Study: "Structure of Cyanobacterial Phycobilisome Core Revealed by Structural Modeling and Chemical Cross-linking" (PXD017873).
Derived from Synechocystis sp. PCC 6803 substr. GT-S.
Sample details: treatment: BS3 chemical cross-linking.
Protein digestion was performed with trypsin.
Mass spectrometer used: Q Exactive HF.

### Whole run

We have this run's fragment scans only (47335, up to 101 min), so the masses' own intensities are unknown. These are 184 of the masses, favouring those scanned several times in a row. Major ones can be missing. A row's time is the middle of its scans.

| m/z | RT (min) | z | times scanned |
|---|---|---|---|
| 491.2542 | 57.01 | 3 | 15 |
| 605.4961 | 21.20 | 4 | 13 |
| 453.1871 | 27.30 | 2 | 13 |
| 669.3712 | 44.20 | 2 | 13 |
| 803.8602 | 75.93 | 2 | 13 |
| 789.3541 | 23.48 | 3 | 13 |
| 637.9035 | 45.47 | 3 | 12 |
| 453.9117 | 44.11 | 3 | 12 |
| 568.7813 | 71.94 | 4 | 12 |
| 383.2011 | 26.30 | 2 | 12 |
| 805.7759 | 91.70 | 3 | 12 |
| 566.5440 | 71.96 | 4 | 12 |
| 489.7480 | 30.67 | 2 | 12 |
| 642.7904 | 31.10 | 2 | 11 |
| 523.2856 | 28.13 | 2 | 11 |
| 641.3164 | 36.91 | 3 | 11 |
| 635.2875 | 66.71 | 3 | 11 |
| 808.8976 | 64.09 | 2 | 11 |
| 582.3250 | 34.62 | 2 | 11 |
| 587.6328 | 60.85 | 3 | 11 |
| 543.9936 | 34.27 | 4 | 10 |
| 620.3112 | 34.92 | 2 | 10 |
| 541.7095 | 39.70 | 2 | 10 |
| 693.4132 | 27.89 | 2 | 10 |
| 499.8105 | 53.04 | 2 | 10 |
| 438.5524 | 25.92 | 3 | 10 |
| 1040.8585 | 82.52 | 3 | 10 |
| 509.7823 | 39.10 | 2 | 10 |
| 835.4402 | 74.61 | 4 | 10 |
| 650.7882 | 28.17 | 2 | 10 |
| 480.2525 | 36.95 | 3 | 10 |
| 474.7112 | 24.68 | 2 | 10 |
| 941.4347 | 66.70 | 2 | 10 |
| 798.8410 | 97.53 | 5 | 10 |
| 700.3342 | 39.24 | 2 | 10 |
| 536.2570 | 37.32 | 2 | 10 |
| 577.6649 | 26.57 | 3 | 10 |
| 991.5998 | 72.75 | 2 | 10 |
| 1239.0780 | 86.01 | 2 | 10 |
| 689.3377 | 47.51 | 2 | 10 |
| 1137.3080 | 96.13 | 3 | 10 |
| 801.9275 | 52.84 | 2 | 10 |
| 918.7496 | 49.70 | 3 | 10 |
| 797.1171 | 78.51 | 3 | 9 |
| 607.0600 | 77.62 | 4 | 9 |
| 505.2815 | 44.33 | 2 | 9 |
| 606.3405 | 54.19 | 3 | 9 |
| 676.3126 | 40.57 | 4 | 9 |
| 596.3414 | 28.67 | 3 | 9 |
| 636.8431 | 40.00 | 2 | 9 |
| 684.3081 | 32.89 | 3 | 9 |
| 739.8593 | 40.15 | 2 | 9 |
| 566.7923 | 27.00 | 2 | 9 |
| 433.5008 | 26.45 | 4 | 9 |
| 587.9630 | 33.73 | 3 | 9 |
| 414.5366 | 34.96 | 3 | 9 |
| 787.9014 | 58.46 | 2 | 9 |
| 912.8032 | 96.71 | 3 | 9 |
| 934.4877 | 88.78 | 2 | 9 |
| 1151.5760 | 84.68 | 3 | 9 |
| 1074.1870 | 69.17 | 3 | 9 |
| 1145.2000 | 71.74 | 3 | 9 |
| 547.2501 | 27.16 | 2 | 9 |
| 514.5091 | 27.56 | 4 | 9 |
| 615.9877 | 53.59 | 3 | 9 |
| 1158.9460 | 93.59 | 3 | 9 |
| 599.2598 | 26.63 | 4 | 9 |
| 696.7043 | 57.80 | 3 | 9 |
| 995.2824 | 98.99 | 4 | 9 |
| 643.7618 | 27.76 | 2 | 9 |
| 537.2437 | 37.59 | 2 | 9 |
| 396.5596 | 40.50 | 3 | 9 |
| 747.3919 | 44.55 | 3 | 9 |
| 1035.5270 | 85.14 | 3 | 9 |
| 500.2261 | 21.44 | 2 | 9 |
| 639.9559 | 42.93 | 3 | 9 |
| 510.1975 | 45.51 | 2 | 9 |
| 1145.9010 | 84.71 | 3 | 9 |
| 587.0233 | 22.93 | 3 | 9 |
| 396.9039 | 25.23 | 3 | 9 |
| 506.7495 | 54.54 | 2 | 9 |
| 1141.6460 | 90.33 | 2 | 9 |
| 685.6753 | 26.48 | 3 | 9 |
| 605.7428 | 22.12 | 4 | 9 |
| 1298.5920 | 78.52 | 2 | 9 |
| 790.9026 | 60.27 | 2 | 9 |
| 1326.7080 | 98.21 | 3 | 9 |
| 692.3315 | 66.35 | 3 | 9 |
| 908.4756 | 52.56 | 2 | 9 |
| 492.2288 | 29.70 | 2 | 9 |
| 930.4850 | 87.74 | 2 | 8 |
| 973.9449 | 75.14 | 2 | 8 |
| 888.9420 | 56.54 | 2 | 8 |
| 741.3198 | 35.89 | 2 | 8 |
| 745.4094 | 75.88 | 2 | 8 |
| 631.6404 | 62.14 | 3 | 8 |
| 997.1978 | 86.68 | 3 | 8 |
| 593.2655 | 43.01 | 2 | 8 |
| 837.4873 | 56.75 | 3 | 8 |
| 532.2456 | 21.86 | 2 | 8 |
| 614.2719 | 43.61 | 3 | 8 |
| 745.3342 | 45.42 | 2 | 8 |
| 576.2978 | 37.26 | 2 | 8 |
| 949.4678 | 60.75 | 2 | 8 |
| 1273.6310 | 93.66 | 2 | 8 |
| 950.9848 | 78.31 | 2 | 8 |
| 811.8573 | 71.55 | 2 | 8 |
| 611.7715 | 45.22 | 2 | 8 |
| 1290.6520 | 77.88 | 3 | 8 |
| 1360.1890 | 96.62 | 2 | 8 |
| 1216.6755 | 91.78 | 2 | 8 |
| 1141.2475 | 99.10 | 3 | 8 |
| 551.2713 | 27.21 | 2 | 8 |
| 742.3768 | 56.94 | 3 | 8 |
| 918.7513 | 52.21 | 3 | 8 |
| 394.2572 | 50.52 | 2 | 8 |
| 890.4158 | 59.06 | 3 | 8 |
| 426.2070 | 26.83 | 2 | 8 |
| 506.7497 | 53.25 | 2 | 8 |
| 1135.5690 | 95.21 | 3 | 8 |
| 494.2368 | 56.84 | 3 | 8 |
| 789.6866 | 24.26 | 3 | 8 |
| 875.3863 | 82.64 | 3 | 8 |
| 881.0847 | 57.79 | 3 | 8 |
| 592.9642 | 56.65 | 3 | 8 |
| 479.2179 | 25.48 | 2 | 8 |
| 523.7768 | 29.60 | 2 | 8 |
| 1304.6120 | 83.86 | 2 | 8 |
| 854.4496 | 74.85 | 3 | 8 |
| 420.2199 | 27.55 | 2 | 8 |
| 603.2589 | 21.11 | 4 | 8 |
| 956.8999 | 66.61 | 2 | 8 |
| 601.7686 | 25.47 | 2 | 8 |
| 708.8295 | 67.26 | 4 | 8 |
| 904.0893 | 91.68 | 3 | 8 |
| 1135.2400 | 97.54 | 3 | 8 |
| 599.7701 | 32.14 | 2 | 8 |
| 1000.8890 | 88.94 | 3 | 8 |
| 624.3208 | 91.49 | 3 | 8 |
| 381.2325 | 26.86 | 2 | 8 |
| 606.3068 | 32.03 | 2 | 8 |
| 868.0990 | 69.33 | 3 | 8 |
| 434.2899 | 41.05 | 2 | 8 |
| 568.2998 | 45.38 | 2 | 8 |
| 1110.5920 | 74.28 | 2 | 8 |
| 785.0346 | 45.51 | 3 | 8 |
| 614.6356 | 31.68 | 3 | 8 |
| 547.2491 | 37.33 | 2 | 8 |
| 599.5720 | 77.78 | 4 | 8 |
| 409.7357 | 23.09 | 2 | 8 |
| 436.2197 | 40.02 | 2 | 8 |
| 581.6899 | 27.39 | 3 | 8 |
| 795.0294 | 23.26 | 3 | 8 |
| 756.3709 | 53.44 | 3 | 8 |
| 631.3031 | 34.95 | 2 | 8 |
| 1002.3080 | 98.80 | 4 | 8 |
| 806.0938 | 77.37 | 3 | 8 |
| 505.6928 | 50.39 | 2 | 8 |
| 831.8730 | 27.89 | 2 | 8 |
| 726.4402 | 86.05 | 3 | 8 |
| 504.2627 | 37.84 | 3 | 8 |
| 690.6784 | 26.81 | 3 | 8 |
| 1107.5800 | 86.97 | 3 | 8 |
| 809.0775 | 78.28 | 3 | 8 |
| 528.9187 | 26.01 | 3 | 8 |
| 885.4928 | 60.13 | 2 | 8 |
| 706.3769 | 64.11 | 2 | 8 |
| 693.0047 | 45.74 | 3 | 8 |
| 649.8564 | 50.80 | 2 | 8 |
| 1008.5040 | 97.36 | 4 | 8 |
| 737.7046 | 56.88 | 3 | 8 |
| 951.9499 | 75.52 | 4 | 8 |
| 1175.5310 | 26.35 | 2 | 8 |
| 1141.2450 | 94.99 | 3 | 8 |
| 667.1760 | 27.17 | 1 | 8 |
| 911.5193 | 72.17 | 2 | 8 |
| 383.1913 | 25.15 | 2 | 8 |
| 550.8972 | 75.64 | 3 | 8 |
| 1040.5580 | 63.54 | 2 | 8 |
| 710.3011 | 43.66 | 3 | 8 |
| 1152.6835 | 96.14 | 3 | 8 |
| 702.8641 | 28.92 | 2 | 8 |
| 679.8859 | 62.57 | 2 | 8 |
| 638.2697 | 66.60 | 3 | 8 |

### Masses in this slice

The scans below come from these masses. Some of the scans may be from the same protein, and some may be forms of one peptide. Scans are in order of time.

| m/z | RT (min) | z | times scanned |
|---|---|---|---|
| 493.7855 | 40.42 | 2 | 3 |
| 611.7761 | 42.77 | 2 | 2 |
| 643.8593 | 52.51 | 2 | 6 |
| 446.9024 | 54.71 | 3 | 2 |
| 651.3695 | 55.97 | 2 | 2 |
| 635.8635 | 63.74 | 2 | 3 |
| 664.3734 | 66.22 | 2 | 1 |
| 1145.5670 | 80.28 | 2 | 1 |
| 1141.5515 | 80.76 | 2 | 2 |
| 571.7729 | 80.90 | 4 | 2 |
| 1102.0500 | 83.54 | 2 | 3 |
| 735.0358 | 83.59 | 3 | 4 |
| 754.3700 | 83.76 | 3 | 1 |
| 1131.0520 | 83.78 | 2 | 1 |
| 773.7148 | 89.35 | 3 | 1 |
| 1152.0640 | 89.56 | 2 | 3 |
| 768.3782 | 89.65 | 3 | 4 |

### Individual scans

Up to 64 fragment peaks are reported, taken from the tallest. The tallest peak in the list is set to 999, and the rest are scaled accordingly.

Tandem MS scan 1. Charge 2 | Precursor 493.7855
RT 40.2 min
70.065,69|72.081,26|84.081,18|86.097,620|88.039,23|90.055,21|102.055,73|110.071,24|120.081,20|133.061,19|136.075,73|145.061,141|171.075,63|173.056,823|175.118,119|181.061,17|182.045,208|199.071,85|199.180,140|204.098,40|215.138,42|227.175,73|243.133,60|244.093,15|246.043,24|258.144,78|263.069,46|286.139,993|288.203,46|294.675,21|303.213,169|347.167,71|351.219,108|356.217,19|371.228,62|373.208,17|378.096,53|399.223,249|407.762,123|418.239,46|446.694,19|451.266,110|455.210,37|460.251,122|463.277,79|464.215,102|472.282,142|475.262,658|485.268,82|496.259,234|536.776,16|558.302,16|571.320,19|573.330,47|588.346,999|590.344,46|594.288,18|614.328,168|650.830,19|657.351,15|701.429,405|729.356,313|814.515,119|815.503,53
Ranked matches:
1. [+43.0058]-ELIIGDRK | fairly confident
From: ATP synthase subunit alpha (atpA, P27179)
Annotated peaks: 303.213: y2 | 418.239: y3 | 475.262: y4 | 588.346: y5 | 294.675: y5++ | 701.429: y6 | 351.219: y6++ | 814.515: y7 | 407.762: y7++ | 173.056: b1 | 286.139: b2 | 399.223: b3 | 571.320: y5-NH3 | 145.061: a1 | 258.144: a2 | 371.228: a3 | 485.268: precursor-NH3++ | 199.180: internal LI-CO | 227.175: internal LI | 84.081: imm(K-NH3) | 86.097: imm(L/I) | 88.039: imm(D) | 102.055: imm(E)

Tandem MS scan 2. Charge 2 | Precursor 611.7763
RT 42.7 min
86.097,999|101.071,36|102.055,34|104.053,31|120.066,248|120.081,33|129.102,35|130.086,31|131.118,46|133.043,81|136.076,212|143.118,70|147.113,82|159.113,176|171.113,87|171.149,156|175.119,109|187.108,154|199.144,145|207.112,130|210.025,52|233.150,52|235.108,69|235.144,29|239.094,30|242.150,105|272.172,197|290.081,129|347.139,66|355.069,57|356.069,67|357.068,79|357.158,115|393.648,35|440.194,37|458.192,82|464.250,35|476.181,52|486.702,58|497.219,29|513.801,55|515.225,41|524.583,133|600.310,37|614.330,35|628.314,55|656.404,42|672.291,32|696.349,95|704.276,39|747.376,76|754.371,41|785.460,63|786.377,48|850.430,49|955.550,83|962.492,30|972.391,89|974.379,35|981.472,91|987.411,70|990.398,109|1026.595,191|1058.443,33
Ranked matches:
1. SVC[+57.0215]EPMQTGIT | confident
From: ATP synthase subunit alpha (atpA, P27179)
Annotated peaks: 120.066: y1 | 233.150: y2 | 747.376: y7 | 187.108: b2 | 347.139: b3 | 476.181: b4 | 704.276: b6 | 990.398: b9 | 102.055: y1-H2O | 972.391: b9-H2O | 159.113: a2 | 357.158: internal PMQ | 515.225: internal PMQTG | 628.314: internal PMQTGI | 86.097: imm(L/I) | 101.071: imm(Q) | 104.053: imm(M) | 133.043: imm(C(cam))

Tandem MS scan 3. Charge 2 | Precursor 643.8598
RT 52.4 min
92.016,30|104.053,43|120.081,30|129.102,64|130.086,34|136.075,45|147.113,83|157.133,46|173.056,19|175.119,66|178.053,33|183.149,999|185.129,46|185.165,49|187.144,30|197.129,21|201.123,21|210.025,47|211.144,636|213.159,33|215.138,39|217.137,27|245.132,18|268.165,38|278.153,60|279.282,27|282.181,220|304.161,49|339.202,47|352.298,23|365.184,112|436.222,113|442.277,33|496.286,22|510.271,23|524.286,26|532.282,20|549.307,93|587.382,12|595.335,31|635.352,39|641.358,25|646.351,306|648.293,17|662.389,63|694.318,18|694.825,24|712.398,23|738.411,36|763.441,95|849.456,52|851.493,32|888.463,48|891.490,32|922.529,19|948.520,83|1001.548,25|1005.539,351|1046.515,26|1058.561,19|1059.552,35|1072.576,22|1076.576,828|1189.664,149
Ranked matches:
1. ITAIDAM[+15.9949]IPIGR | tentative
From: ATP synthase subunit alpha (atpA, P27179), if the peptide is right
Annotated peaks: 175.119: y1 | 442.277: y4 | 888.463: y8 | 1001.548: y9 | 1072.576: y10 | 215.138: b2 | 436.222: y8-NH3++ | 197.129: b2-H2O | 268.165: b3-H2O | 496.286: b5-H2O | 187.144: a2 | 635.352: precursor-NH3++ | 104.053: imm(M)

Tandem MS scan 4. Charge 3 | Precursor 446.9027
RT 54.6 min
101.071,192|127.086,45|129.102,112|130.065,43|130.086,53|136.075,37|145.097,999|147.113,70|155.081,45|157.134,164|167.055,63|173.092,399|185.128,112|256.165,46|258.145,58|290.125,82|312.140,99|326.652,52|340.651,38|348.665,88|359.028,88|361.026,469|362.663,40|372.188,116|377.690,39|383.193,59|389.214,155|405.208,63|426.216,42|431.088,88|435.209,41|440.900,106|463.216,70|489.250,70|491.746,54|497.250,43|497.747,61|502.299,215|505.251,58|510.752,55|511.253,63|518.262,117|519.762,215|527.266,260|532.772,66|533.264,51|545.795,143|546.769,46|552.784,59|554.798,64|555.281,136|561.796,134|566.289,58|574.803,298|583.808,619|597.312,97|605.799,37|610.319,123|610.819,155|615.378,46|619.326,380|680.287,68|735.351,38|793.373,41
Ranked matches:
1. TAIAIDTIINQK with a calcium ion in place of two protons (+37.947 Da); the site is not settled | fairly confident
From: ATP synthase subunit alpha (atpA, P27179)
Annotated peaks: 147.113: y1 | 389.214: y3 | 502.299: y4 | 615.378: y5 | 435.209: y7++ | 491.746: y8++ | 527.266: y9++ | 583.808: y10++ | 619.326: y11++ | 173.092: b2 | 129.102: y1-H2O | 130.086: y1-NH3 | 258.145: y2-NH3 | 372.188: y3-NH3 | 518.262: y9-H2O++ | 574.803: y10-H2O++ | 610.319: y11-H2O++ | 610.819: y11-NH3++ | 155.081: b2-H2O | 145.097: a2 | 440.900: precursor-H2O+++ | 157.134: internal AI-CO | 185.128: internal AI | 256.165: internal AIA | 101.071: imm(Q)

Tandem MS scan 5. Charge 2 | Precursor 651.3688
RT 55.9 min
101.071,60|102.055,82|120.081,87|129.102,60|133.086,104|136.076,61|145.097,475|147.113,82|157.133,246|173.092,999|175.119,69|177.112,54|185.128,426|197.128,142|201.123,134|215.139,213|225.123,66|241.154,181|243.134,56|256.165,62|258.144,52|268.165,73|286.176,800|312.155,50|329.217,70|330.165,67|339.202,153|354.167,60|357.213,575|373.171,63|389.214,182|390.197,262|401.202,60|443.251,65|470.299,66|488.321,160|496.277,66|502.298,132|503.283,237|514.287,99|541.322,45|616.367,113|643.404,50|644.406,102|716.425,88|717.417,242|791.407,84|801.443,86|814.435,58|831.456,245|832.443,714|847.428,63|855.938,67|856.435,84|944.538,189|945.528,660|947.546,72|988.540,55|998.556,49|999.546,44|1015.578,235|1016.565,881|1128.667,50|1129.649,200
Ranked matches:
1. TAIAIDTIINQ[+0.9840]K | leaning
2. TAIAIDTIIN[+0.9840]QK | doubtful
Localization is not certain.
From: ATP synthase subunit alpha (atpA, P27179)
Annotated peaks for the first candidate: 147.113: y1 | 390.197: y3 | 503.283: y4 | 616.367: y5 | 717.417: y6 | 832.443: y7 | 945.528: y8 | 1016.565: y9 | 1129.649: y10 | 173.092: b2 | 286.176: b3 | 357.213: b4 | 470.299: b5 | 129.102: y1-H2O | 258.144: y2-H2O | 373.171: y3-NH3 | 814.435: y7-H2O | 998.556: y9-H2O | 999.546: y9-NH3 | 268.165: b3-H2O | 339.202: b4-H2O | 145.097: a2 | 329.217: a4 | 157.133: internal AI-CO | 185.128: internal AI | 197.128: internal TI-H2O | 215.139: internal TI | 256.165: internal AIA | 312.155: internal IDT-H2O | 330.165: internal IDT | 401.202: internal AIDT | 443.251: internal IDTI

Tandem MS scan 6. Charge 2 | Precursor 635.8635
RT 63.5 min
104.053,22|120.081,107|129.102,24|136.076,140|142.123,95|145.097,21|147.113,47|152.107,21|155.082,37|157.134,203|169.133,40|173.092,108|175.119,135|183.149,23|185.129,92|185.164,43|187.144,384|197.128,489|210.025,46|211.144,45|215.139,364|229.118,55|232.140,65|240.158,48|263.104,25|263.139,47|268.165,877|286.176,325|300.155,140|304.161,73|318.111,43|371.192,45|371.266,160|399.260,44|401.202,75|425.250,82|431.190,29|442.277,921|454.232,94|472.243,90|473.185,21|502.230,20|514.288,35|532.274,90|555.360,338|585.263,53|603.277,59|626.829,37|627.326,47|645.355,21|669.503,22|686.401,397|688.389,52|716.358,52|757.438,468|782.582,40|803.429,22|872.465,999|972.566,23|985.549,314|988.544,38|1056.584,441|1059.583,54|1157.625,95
Ranked matches:
1. ITAIDAMIPIGR | confident
From: ATP synthase subunit alpha (atpA, P27179)
Annotated peaks: 175.119: y1 | 232.140: y2 | 442.277: y4 | 555.360: y5 | 686.401: y6 | 757.438: y7 | 872.465: y8 | 985.549: y9 | 1056.584: y10 | 1157.625: y11 | 215.139: b2 | 286.176: b3 | 399.260: b4 | 514.288: b5 | 716.358: b7 | 425.250: y4-NH3 | 197.128: b2-H2O | 268.165: b3-H2O | 187.144: a2 | 371.266: a4 | 145.097: internal TA-CO | 155.082: internal TA-H2O | 157.134: internal AI-CO | 173.092: internal TA | 183.149: internal IP-CO | 185.129: internal AI | 211.144: internal IP | 229.118: internal ID | 300.155: internal AID | 318.111: internal DAM | 371.192: internal AIDA | 401.202: internal TAID | 104.053: imm(M)

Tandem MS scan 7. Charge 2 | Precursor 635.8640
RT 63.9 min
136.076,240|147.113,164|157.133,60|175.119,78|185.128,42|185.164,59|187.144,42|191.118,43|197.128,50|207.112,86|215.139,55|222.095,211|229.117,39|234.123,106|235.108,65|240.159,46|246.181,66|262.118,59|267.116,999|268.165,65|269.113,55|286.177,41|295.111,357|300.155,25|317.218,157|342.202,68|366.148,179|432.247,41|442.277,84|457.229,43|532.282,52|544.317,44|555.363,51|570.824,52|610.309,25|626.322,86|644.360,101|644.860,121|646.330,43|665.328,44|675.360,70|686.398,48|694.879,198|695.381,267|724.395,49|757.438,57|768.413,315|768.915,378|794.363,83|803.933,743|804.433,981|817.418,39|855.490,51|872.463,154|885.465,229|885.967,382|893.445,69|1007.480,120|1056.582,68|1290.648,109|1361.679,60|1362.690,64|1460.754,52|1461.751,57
Same precursor as scan 6 and at about the same time. Shared peaks include scan 6's b3, y1, y4, y5, y6, y7, y8 and y10.
Ranked matches:
1. ITAIDAMIPIGR | fairly confident
From: ATP synthase subunit alpha (atpA, P27179)
Annotated peaks: 175.119: y1 | 442.277: y4 | 555.363: y5 | 686.398: y6 | 757.438: y7 | 872.463: y8 | 1056.582: y10 | 215.139: b2 | 286.177: b3 | 197.128: b2-H2O | 268.165: b3-H2O | 187.144: a2

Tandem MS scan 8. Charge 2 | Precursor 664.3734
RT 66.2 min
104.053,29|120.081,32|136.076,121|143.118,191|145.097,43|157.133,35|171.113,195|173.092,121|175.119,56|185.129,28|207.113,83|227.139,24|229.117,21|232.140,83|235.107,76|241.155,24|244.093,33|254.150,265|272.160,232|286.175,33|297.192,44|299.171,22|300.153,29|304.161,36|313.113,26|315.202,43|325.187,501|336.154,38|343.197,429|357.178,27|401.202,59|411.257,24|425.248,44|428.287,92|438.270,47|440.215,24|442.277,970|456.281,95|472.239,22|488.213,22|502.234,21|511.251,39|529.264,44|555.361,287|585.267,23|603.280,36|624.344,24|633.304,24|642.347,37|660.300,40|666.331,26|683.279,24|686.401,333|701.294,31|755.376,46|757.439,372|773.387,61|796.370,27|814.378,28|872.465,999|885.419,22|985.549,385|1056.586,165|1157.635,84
Against scan 7, the neutral mass is about 57.02 Da heavier. The peaks in common include scan 7's y1, y4, y5, y6, y7, y8 and y10. Shifted by that mass: that scan's b2 to 272.160 (b3 here), b3 to 343.197 (b4 here).
Ranked matches:
1. GITAIDAMIPIGR | confident
From: ATP synthase subunit alpha (atpA, P27179)
Annotated peaks: 175.119: y1 | 232.140: y2 | 442.277: y4 | 555.361: y5 | 686.401: y6 | 757.439: y7 | 872.465: y8 | 985.549: y9 | 1056.586: y10 | 1157.635: y11 | 171.113: b2 | 272.160: b3 | 343.197: b4 | 456.281: b5 | 642.347: b7 | 773.387: b8 | 425.248: y4-NH3 | 254.150: b3-H2O | 325.187: b4-H2O | 438.270: b5-H2O | 755.376: b8-H2O | 143.118: a2 | 315.202: a4 | 428.287: a5 | 145.097: internal TA-CO | 157.133: internal AI-CO | 173.092: internal TA | 185.129: internal AI | 229.117: internal ID | 286.175: internal ITA | 300.153: internal AID | 401.202: internal TAID | 104.053: imm(M)

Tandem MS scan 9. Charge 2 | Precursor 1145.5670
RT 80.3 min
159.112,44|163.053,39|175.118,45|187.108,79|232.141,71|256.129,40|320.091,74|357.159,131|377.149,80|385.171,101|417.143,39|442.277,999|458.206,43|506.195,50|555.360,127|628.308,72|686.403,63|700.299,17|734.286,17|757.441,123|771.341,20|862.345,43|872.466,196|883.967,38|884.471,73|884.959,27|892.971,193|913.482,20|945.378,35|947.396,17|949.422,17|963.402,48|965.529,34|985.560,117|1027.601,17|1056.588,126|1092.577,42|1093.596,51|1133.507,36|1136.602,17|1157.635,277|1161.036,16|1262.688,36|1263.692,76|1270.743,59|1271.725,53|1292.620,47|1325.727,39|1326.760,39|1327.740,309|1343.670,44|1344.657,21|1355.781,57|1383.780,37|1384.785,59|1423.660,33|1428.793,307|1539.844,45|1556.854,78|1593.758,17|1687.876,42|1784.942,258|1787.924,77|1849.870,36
Compared with scan 8, the neutral mass is about 962.39 Da heavier. Shared peaks include scan 8's y4, y5, y6, y7, y8, y9, y10 and y11. Shifted by that mass: that scan's b2 to 1133.507 (b10 here).
Ranked matches:
1. SVC[+57.0215]E[+14.0157]PM[+15.9949]QTGITAIDAMIPIGR | leaning
2. SVC[+57.0215]E[+14.0157]P[+15.9949]MQTGITAIDAMIPIGR | doubtful
Localization is not certain.
From: ATP synthase subunit alpha (atpA, P27179)
Annotated peaks for the first candidate: 175.118: y1 | 232.141: y2 | 442.277: y4 | 555.360: y5 | 686.403: y6 | 757.441: y7 | 872.466: y8 | 985.560: y9 | 1056.588: y10 | 1157.635: y11 | 1327.740: y13 | 1428.793: y14 | 1556.854: y15 | 187.108: b2 | 734.286: b6 | 862.345: b7 | 963.402: b8 | 1133.507: b10 | 945.378: b8-H2O | 159.112: a2 | 377.149: internal M[+15.9949]QT

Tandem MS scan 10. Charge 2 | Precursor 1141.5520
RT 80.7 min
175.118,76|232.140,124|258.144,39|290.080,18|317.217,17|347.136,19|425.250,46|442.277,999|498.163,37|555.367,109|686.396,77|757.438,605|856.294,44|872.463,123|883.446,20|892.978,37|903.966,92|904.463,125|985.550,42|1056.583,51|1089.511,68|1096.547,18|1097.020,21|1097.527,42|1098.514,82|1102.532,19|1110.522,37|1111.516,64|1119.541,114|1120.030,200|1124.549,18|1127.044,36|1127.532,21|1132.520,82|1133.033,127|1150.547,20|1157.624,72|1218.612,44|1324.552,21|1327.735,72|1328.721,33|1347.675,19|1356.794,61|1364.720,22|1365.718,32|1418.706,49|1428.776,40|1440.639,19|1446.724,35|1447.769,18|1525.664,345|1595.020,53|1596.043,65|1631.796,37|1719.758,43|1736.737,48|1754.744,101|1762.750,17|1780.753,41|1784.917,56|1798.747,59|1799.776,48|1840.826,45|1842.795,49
Compared with scan 8, the neutral mass is about 954.36 Da heavier. Shared peaks include scan 8's y4, y5, y6, y7, y8, y9, y10 and y11.
Ranked matches:
1. SVC[+57.0215]EPMQTGITAIDAMIPIGR with a sodium ion in place of a proton (+21.982 Da); the site is not settled | fairly confident
From: ATP synthase subunit alpha (atpA, P27179)
Annotated peaks: 175.118: y1 | 232.140: y2 | 442.277: y4 | 555.367: y5 | 686.396: y6 | 757.438: y7 | 872.463: y8 | 985.550: y9 | 1056.583: y10 | 1157.624: y11 | 1327.735: y13 | 1428.776: y14 | 1784.917: y17 | 892.978: y17++ | 347.136: b3 | 498.163: b4 | 1525.664: b14 | 1840.826: b17 | 425.250: y4-NH3 | 1089.511: y20-NH3++ | 1133.033: precursor-NH3++

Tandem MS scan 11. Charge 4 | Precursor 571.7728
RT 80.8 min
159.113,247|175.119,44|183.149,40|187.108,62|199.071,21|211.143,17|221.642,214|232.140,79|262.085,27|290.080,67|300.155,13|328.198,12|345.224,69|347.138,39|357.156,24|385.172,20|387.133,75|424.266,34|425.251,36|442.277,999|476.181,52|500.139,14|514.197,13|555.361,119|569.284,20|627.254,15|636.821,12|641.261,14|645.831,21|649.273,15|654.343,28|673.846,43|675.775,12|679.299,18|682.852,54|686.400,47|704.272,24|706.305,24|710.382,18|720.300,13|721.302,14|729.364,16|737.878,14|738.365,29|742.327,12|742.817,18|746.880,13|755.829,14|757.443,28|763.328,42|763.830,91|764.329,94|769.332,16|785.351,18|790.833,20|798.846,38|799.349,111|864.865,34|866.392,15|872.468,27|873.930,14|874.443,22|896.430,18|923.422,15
Relative to scan 10, this peptide measures about 1.97 Da heavier. Recurring here: scan 10's b3, y1, y2, y4, y5, y6 and y7.
Ranked matches:
1. SVC[+57.0215]EPMQTGITAIDAMIPIGR with an aluminium ion in place of three protons (+23.958 Da) (unlocalised) | fairly confident
From: ATP synthase subunit alpha (atpA, P27179)
Annotated peaks: 175.119: y1 | 232.140: y2 | 345.224: y3 | 442.277: y4 | 221.642: y4++ | 555.361: y5 | 686.400: y6 | 757.443: y7 | 896.430: y8 | 187.108: b2 | 347.138: b3 | 476.181: b4 | 704.272: b6 | 328.198: y3-NH3 | 424.266: y4-H2O | 425.251: y4-NH3 | 159.113: a2 | 183.149: internal IP-CO | 211.143: internal IP | 262.085: internal C[+57.0215]E-CO | 290.080: internal C[+57.0215]E | 357.156: internal PMQ | 387.133: internal C[+57.0215]EP

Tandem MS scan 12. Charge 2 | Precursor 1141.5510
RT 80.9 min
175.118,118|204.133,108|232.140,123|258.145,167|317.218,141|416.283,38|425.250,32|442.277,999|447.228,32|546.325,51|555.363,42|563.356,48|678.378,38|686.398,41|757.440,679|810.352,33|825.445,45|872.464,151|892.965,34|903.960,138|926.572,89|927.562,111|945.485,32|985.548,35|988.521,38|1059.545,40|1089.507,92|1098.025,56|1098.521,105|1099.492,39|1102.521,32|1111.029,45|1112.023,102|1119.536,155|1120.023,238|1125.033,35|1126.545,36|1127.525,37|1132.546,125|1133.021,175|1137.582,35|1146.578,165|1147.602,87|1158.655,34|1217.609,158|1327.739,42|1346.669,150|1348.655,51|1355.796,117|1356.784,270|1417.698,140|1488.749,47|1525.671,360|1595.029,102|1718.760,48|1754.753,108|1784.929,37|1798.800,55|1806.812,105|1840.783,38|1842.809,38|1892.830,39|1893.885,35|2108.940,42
The same precursor as scan 10 and at about the same time. Recurring here: that scan's y5, y6, y7, y8, y9, y13, y17 and y17++.
Ranked matches:
1. SVC[+57.0215]EPMQTGITAIDAMIPIGR + a sodium ion in place of a proton (+21.982 Da) (site open) | fairly confident
From: ATP synthase subunit alpha (atpA, P27179)
Annotated peaks: 175.118: y1 | 232.140: y2 | 442.277: y4 | 555.363: y5 | 686.398: y6 | 757.440: y7 | 872.464: y8 | 985.548: y9 | 1327.739: y13 | 1784.929: y17 | 892.965: y17++ | 1098.025: y20++ | 1525.671: b14 | 425.250: y4-NH3 | 1089.507: y20-NH3++ | 1132.546: precursor-H2O++ | 1133.021: precursor-NH3++ | 1098.521: y20++ iso1

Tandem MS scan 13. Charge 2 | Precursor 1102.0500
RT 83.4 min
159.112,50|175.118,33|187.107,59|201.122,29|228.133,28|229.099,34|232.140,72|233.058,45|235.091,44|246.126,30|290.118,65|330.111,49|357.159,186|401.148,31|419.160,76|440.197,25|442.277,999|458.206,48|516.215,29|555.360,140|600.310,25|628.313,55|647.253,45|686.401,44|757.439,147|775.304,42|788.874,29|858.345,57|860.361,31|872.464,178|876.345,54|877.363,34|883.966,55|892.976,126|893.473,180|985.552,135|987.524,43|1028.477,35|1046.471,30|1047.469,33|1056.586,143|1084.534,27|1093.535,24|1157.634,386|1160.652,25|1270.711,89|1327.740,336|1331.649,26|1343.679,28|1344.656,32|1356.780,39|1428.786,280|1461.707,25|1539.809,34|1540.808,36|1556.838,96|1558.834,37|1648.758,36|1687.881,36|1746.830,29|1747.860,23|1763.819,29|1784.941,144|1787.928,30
Compared with scan 12, the neutral mass is about 79.00 Da lighter. Shared peaks include scan 12's y5, y6, y7, y8, y9, y13, y17 and y17++.
Ranked matches:
1. SVCEPMQTGITAIDAMIPIGR | confident
From: ATP synthase subunit alpha (atpA, P27179)
Annotated peaks: 175.118: y1 | 232.140: y2 | 442.277: y4 | 555.360: y5 | 686.401: y6 | 757.439: y7 | 872.464: y8 | 985.552: y9 | 1056.586: y10 | 1157.634: y11 | 1270.711: y12 | 1327.740: y13 | 1428.786: y14 | 1556.838: y15 | 1687.881: y16 | 1784.941: y17 | 892.976: y17++ | 187.107: b2 | 290.118: b3 | 419.160: b4 | 516.215: b5 | 647.253: b6 | 775.304: b7 | 1046.471: b10 | 1539.809: y15-NH3 | 883.966: y17-H2O++ | 401.148: b4-H2O | 858.345: b8-H2O | 159.112: a2 | 1093.535: precursor-NH3++ | 229.099: internal PM | 233.058: internal CE | 330.111: internal CEP | 357.159: internal PMQ | 458.206: internal PMQT | 628.313: internal PMQTGI | 893.473: y17++ iso1 | 1047.469: b10 iso1 | 1540.808: y15-NH3 iso1

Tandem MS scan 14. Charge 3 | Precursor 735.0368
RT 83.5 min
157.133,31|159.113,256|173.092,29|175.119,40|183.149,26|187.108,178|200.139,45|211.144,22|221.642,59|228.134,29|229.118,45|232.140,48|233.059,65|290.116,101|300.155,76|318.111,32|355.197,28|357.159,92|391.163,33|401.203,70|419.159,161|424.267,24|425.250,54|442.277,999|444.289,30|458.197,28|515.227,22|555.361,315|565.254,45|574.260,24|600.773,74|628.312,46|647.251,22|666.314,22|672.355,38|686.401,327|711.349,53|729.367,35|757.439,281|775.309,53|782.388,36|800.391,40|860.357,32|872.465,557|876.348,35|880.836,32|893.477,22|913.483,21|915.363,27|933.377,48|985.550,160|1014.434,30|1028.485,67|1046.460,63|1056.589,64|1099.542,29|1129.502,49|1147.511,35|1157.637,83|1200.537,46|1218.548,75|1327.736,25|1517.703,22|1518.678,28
The same neutral mass as scan 13, at another charge and at about the same time. The peaks in common include that scan's y5, y6, y7, y8, y9, y10, y11 and y13.
Ranked matches:
1. SVCEPMQTGITAIDAMIPIGR | confident
From: ATP synthase subunit alpha (atpA, P27179)
Annotated peaks: 175.119: y1 | 232.140: y2 | 442.277: y4 | 221.642: y4++ | 555.361: y5 | 686.401: y6 | 757.439: y7 | 872.465: y8 | 985.550: y9 | 1056.589: y10 | 1157.637: y11 | 1327.736: y13 | 187.108: b2 | 290.116: b3 | 419.159: b4 | 647.251: b6 | 775.309: b7 | 933.377: b9 | 1046.460: b10 | 1147.511: b11 | 1218.548: b12 | 1517.703: b15 | 424.267: y4-H2O | 425.250: y4-NH3 | 915.363: b9-H2O | 1129.502: b11-H2O | 1200.537: b12-H2O | 159.113: a2 | 391.163: a4 | 173.092: internal TA | 183.149: internal IP-CO | 211.144: internal IP | 229.118: internal ID | 233.059: internal CE | 300.155: internal AID | 318.111: internal DAM | 357.159: internal PMQ | 401.203: internal TAID | 515.227: internal PMQTG | 628.312: internal PMQTGI

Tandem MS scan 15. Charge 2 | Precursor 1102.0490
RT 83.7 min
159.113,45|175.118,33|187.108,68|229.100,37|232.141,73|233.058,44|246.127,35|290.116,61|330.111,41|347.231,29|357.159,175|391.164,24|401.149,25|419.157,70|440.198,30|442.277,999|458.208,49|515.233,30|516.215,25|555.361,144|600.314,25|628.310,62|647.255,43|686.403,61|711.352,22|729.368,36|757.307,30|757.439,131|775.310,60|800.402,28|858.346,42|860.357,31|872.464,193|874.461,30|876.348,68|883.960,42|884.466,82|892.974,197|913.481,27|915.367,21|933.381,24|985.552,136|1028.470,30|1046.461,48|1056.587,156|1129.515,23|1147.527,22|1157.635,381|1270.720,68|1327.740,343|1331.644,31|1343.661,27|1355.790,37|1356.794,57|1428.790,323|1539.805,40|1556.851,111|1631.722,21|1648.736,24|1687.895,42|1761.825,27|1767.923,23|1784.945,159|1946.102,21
Same precursor as scan 13 and at about the same time. Recurring here: that scan's y11, y12, y13, y14, y15, y16, y17 and y17++.
Ranked matches:
1. SVCEPMQTGITAIDAMIPIGR | confident
From: ATP synthase subunit alpha (atpA, P27179)
Annotated peaks: 175.118: y1 | 232.141: y2 | 442.277: y4 | 555.361: y5 | 686.403: y6 | 757.439: y7 | 872.464: y8 | 985.552: y9 | 1056.587: y10 | 1157.635: y11 | 1270.720: y12 | 1327.740: y13 | 1428.790: y14 | 1556.851: y15 | 1687.895: y16 | 1784.945: y17 | 892.974: y17++ | 187.108: b2 | 290.116: b3 | 419.157: b4 | 516.215: b5 | 647.255: b6 | 775.310: b7 | 933.381: b9 | 1046.461: b10 | 1331.644: b13 | 1648.736: b16 | 1761.825: b17 | 1539.805: y15-NH3 | 1767.923: y17-NH3 | 883.960: y17-H2O++ | 884.466: y17-NH3++ | 401.149: b4-H2O | 757.307: b7-H2O | 858.346: b8-H2O | 915.367: b9-H2O | 1129.515: b11-H2O | 1631.722: b16-NH3 | 159.113: a2 | 391.164: a4 | 229.100: internal PM | 233.058: internal CE | 330.111: internal CEP | 357.159: internal PMQ | 458.208: internal PMQT | 628.310: internal PMQTGI

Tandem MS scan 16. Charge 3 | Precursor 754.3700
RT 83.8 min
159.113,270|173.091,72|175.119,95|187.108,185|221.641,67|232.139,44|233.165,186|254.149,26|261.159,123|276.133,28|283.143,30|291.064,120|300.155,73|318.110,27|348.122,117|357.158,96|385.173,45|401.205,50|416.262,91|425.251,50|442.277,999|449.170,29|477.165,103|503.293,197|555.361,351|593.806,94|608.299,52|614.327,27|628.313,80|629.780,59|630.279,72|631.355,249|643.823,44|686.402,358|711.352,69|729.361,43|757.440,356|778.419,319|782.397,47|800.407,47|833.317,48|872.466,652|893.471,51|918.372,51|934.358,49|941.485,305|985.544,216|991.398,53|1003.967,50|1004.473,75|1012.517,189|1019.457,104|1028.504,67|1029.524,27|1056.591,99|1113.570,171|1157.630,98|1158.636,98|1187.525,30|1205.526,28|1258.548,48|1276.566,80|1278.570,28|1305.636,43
Compared with scan 14, this peptide measures about 58.00 Da heavier. The peaks in common include that scan's y4++, y5, y6, y7, y8, y9, y10 and y11. Shifted by that mass: that scan's b7 to 833.317, b9 to 991.398, b11 to 1205.526, b12 to 1276.566.
Ranked matches:
1. SVC[+57.0215]EPMQ[+0.9840]TGITAIDAMIPIGR | leaning
From: ATP synthase subunit alpha (atpA, P27179), if the peptide is right
Annotated peaks: 175.119: y1 | 232.139: y2 | 442.277: y4 | 221.641: y4++ | 555.361: y5 | 686.402: y6 | 757.440: y7 | 872.466: y8 | 985.544: y9 | 1056.591: y10 | 1157.630: y11 | 893.471: y17++ | 187.108: b2 | 833.317: b7 | 934.358: b8 | 991.398: b9 | 1205.526: b11 | 1276.566: b12 | 425.251: y4-NH3 | 1187.525: b11-H2O | 1258.548: b12-H2O | 159.113: a2 | 173.091: internal TA | 300.155: internal AID | 318.110: internal DAM | 401.205: internal Q[+0.9840]TGI | 1158.636: y11 iso1

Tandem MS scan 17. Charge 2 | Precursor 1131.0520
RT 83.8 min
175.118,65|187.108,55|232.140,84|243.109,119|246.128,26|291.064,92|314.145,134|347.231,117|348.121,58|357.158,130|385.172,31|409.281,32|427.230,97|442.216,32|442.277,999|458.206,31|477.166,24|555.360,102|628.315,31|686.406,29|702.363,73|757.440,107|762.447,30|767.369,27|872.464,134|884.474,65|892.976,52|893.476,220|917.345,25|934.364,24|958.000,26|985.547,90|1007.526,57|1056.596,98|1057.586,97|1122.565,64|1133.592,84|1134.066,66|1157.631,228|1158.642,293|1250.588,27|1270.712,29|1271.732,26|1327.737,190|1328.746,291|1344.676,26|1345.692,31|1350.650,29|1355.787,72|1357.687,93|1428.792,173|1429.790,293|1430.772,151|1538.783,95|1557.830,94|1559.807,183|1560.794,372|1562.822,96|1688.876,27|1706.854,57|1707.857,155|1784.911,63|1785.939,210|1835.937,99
Against scan 14, the neutral mass is about 58.00 Da heavier. The peaks in common include that scan's y5, y6, y7, y8, y9, y10, y11 and y13.
Ranked matches:
1. SVC[+57.0215]EPMQ[+0.9840]TGITAIDAMIPIGR | confident
From: ATP synthase subunit alpha (atpA, P27179)
Annotated peaks: 175.118: y1 | 232.140: y2 | 442.277: y4 | 555.360: y5 | 686.406: y6 | 757.440: y7 | 872.464: y8 | 985.547: y9 | 1056.596: y10 | 1157.631: y11 | 1270.712: y12 | 1327.737: y13 | 1428.792: y14 | 1557.830: y15 | 1688.876: y16 | 1785.939: y17 | 893.476: y17++ | 187.108: b2 | 934.364: b8 | 917.345: b8-NH3 | 1158.642: y11 iso1 | 1328.746: y13 iso1 | 1429.790: y14 iso1

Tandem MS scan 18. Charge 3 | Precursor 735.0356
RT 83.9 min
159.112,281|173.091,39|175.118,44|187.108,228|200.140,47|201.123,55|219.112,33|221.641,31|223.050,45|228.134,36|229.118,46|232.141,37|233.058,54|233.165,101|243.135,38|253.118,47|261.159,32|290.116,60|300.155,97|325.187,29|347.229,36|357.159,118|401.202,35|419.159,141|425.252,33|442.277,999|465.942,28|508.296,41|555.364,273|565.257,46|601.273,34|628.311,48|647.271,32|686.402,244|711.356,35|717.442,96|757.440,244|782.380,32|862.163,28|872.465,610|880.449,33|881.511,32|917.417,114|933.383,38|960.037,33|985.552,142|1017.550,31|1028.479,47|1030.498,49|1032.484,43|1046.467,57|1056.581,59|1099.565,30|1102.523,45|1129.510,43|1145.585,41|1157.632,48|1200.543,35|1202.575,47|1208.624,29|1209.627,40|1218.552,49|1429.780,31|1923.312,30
The same neutral mass as scan 13, at another charge. Recurring here: scan 13's y4, y5, y6, y7, y8, y9, y10 and y11.
Ranked matches:
1. SVCEPMQTGITAIDAMIPIGR | confident
From: ATP synthase subunit alpha (atpA, P27179)
Annotated peaks: 175.118: y1 | 232.141: y2 | 442.277: y4 | 221.641: y4++ | 555.364: y5 | 686.402: y6 | 757.440: y7 | 872.465: y8 | 985.552: y9 | 1056.581: y10 | 1157.632: y11 | 187.108: b2 | 290.116: b3 | 419.159: b4 | 933.383: b9 | 1046.467: b10 | 1218.552: b12 | 425.252: y4-NH3 | 1129.510: b11-H2O | 1200.543: b12-H2O | 159.112: a2 | 173.091: internal TA | 201.123: internal ID-CO | 229.118: internal ID | 233.058: internal CE | 300.155: internal AID | 357.159: internal PMQ | 401.202: internal TAID | 628.311: internal PMQTGI

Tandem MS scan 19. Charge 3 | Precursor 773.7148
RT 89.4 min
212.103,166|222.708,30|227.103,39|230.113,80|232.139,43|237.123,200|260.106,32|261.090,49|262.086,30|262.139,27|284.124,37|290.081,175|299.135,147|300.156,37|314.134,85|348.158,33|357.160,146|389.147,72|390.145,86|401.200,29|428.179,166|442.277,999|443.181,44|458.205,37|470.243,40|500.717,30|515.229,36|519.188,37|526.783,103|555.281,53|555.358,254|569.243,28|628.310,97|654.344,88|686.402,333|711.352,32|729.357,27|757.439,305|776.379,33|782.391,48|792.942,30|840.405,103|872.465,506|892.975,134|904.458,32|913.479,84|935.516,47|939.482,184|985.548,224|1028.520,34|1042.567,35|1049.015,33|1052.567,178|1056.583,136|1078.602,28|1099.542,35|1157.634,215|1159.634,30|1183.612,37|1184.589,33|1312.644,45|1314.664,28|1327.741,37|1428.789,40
Compared with scan 14, the neutral mass is about 116.03 Da heavier. The peaks in common include that scan's y5, y6, y7, y8, y9, y10, y11 and y13.
Ranked matches:
1. [+43.0058]-SVC[+57.0215]EPM[+15.9949]QTGITAIDAMIPIGR | fairly confident
From: ATP synthase subunit alpha (atpA, P27179)
Annotated peaks: 232.139: y2 | 442.277: y4 | 555.358: y5 | 686.402: y6 | 757.439: y7 | 872.465: y8 | 985.548: y9 | 1056.583: y10 | 1157.634: y11 | 1327.741: y13 | 1428.789: y14 | 230.113: b2 | 390.145: b3 | 519.188: b4 | 212.103: b2-H2O | 227.103: internal EP | 260.106: internal VC[+57.0215] | 262.086: internal C[+57.0215]E-CO | 290.081: internal C[+57.0215]E | 300.156: internal AID | 389.147: internal VC[+57.0215]E | 401.200: internal TAID

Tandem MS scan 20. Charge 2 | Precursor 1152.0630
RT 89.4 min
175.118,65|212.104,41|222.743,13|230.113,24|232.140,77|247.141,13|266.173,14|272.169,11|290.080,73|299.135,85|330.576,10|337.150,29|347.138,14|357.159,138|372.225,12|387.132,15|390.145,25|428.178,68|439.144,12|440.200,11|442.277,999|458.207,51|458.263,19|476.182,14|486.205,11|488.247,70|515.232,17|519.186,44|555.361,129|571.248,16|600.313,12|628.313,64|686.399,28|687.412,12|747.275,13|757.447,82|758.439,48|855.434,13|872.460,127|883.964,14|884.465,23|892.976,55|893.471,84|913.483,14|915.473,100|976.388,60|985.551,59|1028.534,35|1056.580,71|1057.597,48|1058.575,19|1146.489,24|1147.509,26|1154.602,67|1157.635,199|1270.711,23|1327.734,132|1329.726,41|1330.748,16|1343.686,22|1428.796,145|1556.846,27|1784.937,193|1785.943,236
Relative to scan 19, this peptide measures about 16.01 Da lighter. Shared peaks include scan 19's y6, y7, y8, y9, y10, y11, y13 and y14.
Ranked matches:
1. [+43.0058]-SVC[+57.0215]EPMQTGITAIDAMIPIGR | fairly confident
From: ATP synthase subunit alpha (atpA, P27179)
Annotated peaks: 175.118: y1 | 232.140: y2 | 442.277: y4 | 555.361: y5 | 686.399: y6 | 757.447: y7 | 872.460: y8 | 985.551: y9 | 1056.580: y10 | 1157.635: y11 | 1270.711: y12 | 1327.734: y13 | 1428.796: y14 | 1556.846: y15 | 1784.937: y17 | 892.976: y17++ | 230.113: b2 | 390.145: b3 | 519.186: b4 | 747.275: b6 | 976.388: b8 | 1146.489: b10 | 855.434: y8-NH3 | 883.964: y17-H2O++ | 884.465: y17-NH3++ | 212.104: b2-H2O | 290.080: internal C[+57.0215]E | 357.159: internal PMQ | 387.132: internal C[+57.0215]EP | 458.207: internal PMQT | 628.313: internal PMQTGI | 893.471: y17++ iso1 | 1785.943: y17 iso1

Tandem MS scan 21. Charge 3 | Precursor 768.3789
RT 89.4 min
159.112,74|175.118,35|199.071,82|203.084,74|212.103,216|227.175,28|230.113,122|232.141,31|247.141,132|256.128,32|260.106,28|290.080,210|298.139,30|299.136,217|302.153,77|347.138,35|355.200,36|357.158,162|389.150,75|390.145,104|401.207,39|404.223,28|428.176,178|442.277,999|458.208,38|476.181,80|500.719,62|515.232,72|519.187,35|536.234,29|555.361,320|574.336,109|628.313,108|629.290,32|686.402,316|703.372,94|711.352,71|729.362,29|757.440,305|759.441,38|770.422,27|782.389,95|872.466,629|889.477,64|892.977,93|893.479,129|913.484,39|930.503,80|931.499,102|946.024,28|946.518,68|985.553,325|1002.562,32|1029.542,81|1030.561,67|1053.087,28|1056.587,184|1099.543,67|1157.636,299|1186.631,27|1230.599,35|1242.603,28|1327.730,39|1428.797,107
The same neutral mass as scan 20, in a different charge state and at about the same time. Shared peaks include that scan's y7, y8, y9, y10, y11, y13, y14 and y17++.
Ranked matches:
1. [+43.0058]-SVC[+57.0215]EPMQTGITAIDAMIPIGR | fairly confident
From: ATP synthase subunit alpha (atpA, P27179)
Annotated peaks: 175.118: y1 | 232.141: y2 | 442.277: y4 | 555.361: y5 | 686.402: y6 | 757.440: y7 | 872.466: y8 | 985.553: y9 | 1056.587: y10 | 1157.636: y11 | 1327.730: y13 | 1428.797: y14 | 892.977: y17++ | 230.113: b2 | 390.145: b3 | 519.187: b4 | 770.422: y15-NH3++ | 212.103: b2-H2O | 203.084: internal AM | 260.106: internal VC[+57.0215] | 290.080: internal C[+57.0215]E | 357.158: internal PMQ | 389.150: internal VC[+57.0215]E | 401.207: internal TAID | 458.208: internal PMQT | 515.232: internal PMQTG | 628.313: internal PMQTGI | 893.479: y17++ iso1

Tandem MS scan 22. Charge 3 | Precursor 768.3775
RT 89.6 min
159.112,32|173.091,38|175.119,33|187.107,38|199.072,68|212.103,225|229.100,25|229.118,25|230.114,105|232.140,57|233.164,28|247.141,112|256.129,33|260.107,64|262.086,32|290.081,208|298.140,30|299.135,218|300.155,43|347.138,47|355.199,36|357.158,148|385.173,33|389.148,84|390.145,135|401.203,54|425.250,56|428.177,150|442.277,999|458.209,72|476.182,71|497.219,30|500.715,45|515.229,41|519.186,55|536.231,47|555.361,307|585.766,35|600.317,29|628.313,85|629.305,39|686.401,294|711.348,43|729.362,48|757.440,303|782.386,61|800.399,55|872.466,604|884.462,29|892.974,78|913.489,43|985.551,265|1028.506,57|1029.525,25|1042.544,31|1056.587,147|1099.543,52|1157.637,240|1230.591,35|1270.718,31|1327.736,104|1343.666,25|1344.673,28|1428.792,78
The same neutral mass as scan 20, at another charge and at about the same time. The peaks in common include scan 20's y8, y9, y10, y11, y12, y13, y14 and y17++.
Ranked matches:
1. [+43.0058]-SVC[+57.0215]EPMQTGITAIDAMIPIGR | fairly confident
From: ATP synthase subunit alpha (atpA, P27179)
Annotated peaks: 175.119: y1 | 232.140: y2 | 442.277: y4 | 555.361: y5 | 686.401: y6 | 757.440: y7 | 872.466: y8 | 985.551: y9 | 1056.587: y10 | 1157.637: y11 | 1270.718: y12 | 1327.736: y13 | 1428.792: y14 | 892.974: y17++ | 230.114: b2 | 390.145: b3 | 519.186: b4 | 425.250: y4-NH3 | 884.462: y17-NH3++ | 1028.506: y19-H2O++ | 212.103: b2-H2O | 173.091: internal TA | 229.100: internal PM | 229.118: internal ID | 260.107: internal VC[+57.0215] | 262.086: internal C[+57.0215]E-CO | 290.081: internal C[+57.0215]E | 300.155: internal AID | 357.158: internal PMQ | 389.148: internal VC[+57.0215]E | 401.203: internal TAID | 458.209: internal PMQT | 515.229: internal PMQTG | 628.313: internal PMQTGI

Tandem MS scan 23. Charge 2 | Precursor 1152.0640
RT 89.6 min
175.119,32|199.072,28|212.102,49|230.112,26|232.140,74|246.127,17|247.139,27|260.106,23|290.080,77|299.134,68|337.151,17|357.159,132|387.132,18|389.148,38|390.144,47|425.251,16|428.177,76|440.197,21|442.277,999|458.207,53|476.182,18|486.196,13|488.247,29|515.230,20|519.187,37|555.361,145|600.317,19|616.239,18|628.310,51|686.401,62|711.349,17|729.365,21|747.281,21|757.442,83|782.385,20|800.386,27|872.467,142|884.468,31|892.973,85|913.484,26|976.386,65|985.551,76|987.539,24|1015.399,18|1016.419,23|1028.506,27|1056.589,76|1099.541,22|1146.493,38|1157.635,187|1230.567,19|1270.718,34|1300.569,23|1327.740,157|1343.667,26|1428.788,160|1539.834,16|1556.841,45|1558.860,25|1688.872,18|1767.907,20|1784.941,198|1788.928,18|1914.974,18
Same neutral mass as scan 21, in a different charge state and at about the same time. The peaks in common include scan 21's y7, y8, y9, y10, y11, y13, y14 and y17++.
Ranked matches:
1. [+43.0058]-SVC[+57.0215]EPMQTGITAIDAMIPIGR | fairly confident
From: ATP synthase subunit alpha (atpA, P27179)
Annotated peaks: 175.119: y1 | 232.140: y2 | 442.277: y4 | 555.361: y5 | 686.401: y6 | 757.442: y7 | 872.467: y8 | 985.551: y9 | 1056.589: y10 | 1157.635: y11 | 1270.718: y12 | 1327.740: y13 | 1428.788: y14 | 1556.841: y15 | 1784.941: y17 | 892.973: y17++ | 230.112: b2 | 390.144: b3 | 519.187: b4 | 616.239: b5 | 747.281: b6 | 976.386: b8 | 1146.493: b10 | 425.251: y4-NH3 | 1767.907: y17-NH3 | 884.468: y17-NH3++ | 1028.506: y19-H2O++ | 212.102: b2-H2O | 1015.399: b9-H2O | 1300.569: b12-H2O | 260.106: internal VC[+57.0215] | 290.080: internal C[+57.0215]E | 357.159: internal PMQ | 387.132: internal C[+57.0215]EP | 389.148: internal VC[+57.0215]E | 458.207: internal PMQT | 515.230: internal PMQTG | 628.310: internal PMQTGI

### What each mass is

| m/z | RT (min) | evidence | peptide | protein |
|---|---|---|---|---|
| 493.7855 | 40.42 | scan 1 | [+43.0058]-ELIIGDRK | atpA |
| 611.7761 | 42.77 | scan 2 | SVC[+57.0215]EPMQTGIT | atpA |
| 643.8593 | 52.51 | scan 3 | ITAIDAM[+15.9949]IPIGR (only a guess) | atpA, if the peptide is right |
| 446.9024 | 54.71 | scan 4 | TAIAIDTIINQK plus a calcium ion in place of two protons (+37.947 Da), site not determined | atpA |
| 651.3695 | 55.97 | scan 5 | TAIAIDTIINQ[+0.9840]K (site uncertain) | atpA |
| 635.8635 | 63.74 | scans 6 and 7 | ITAIDAMIPIGR | atpA |
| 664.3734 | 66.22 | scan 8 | GITAIDAMIPIGR | atpA |
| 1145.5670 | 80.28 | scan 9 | SVC[+57.0215]E[+14.0157]PM[+15.9949]QTGITAIDAMIPIGR (site uncertain) | atpA |
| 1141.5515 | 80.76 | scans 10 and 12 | SVC[+57.0215]EPMQTGITAIDAMIPIGR, carrying a sodium ion in place of a proton (+21.982 Da) at an undetermined site | atpA |
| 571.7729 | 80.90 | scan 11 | SVC[+57.0215]EPMQTGITAIDAMIPIGR plus an aluminium ion in place of three protons (+23.958 Da), site not determined | atpA |
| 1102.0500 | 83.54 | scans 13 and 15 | SVCEPMQTGITAIDAMIPIGR | atpA |
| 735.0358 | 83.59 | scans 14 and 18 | SVCEPMQTGITAIDAMIPIGR | atpA |
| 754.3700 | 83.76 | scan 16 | SVC[+57.0215]EPMQ[+0.9840]TGITAIDAMIPIGR (uncertain) | atpA, if the peptide is right |
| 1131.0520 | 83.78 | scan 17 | SVC[+57.0215]EPMQ[+0.9840]TGITAIDAMIPIGR | atpA |
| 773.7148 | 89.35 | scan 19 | [+43.0058]-SVC[+57.0215]EPM[+15.9949]QTGITAIDAMIPIGR | atpA |
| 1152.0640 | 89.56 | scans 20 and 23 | [+43.0058]-SVC[+57.0215]EPMQTGITAIDAMIPIGR | atpA |
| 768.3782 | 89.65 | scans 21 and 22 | [+43.0058]-SVC[+57.0215]EPMQTGITAIDAMIPIGR | atpA |

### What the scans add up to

- Scans 1, 2, 4, 5, 6, 7, 8, 9, 10, 11, 12, 13, 14, 15, 17, 18, 19, 20, 21, 22 and 23: 6 peptides of ATP synthase subunit alpha (atpA, P27179). These scans cover residues 142-162, 166-173 and 177-188 of its 503 residues. Scans 3 and 16 may belong here too.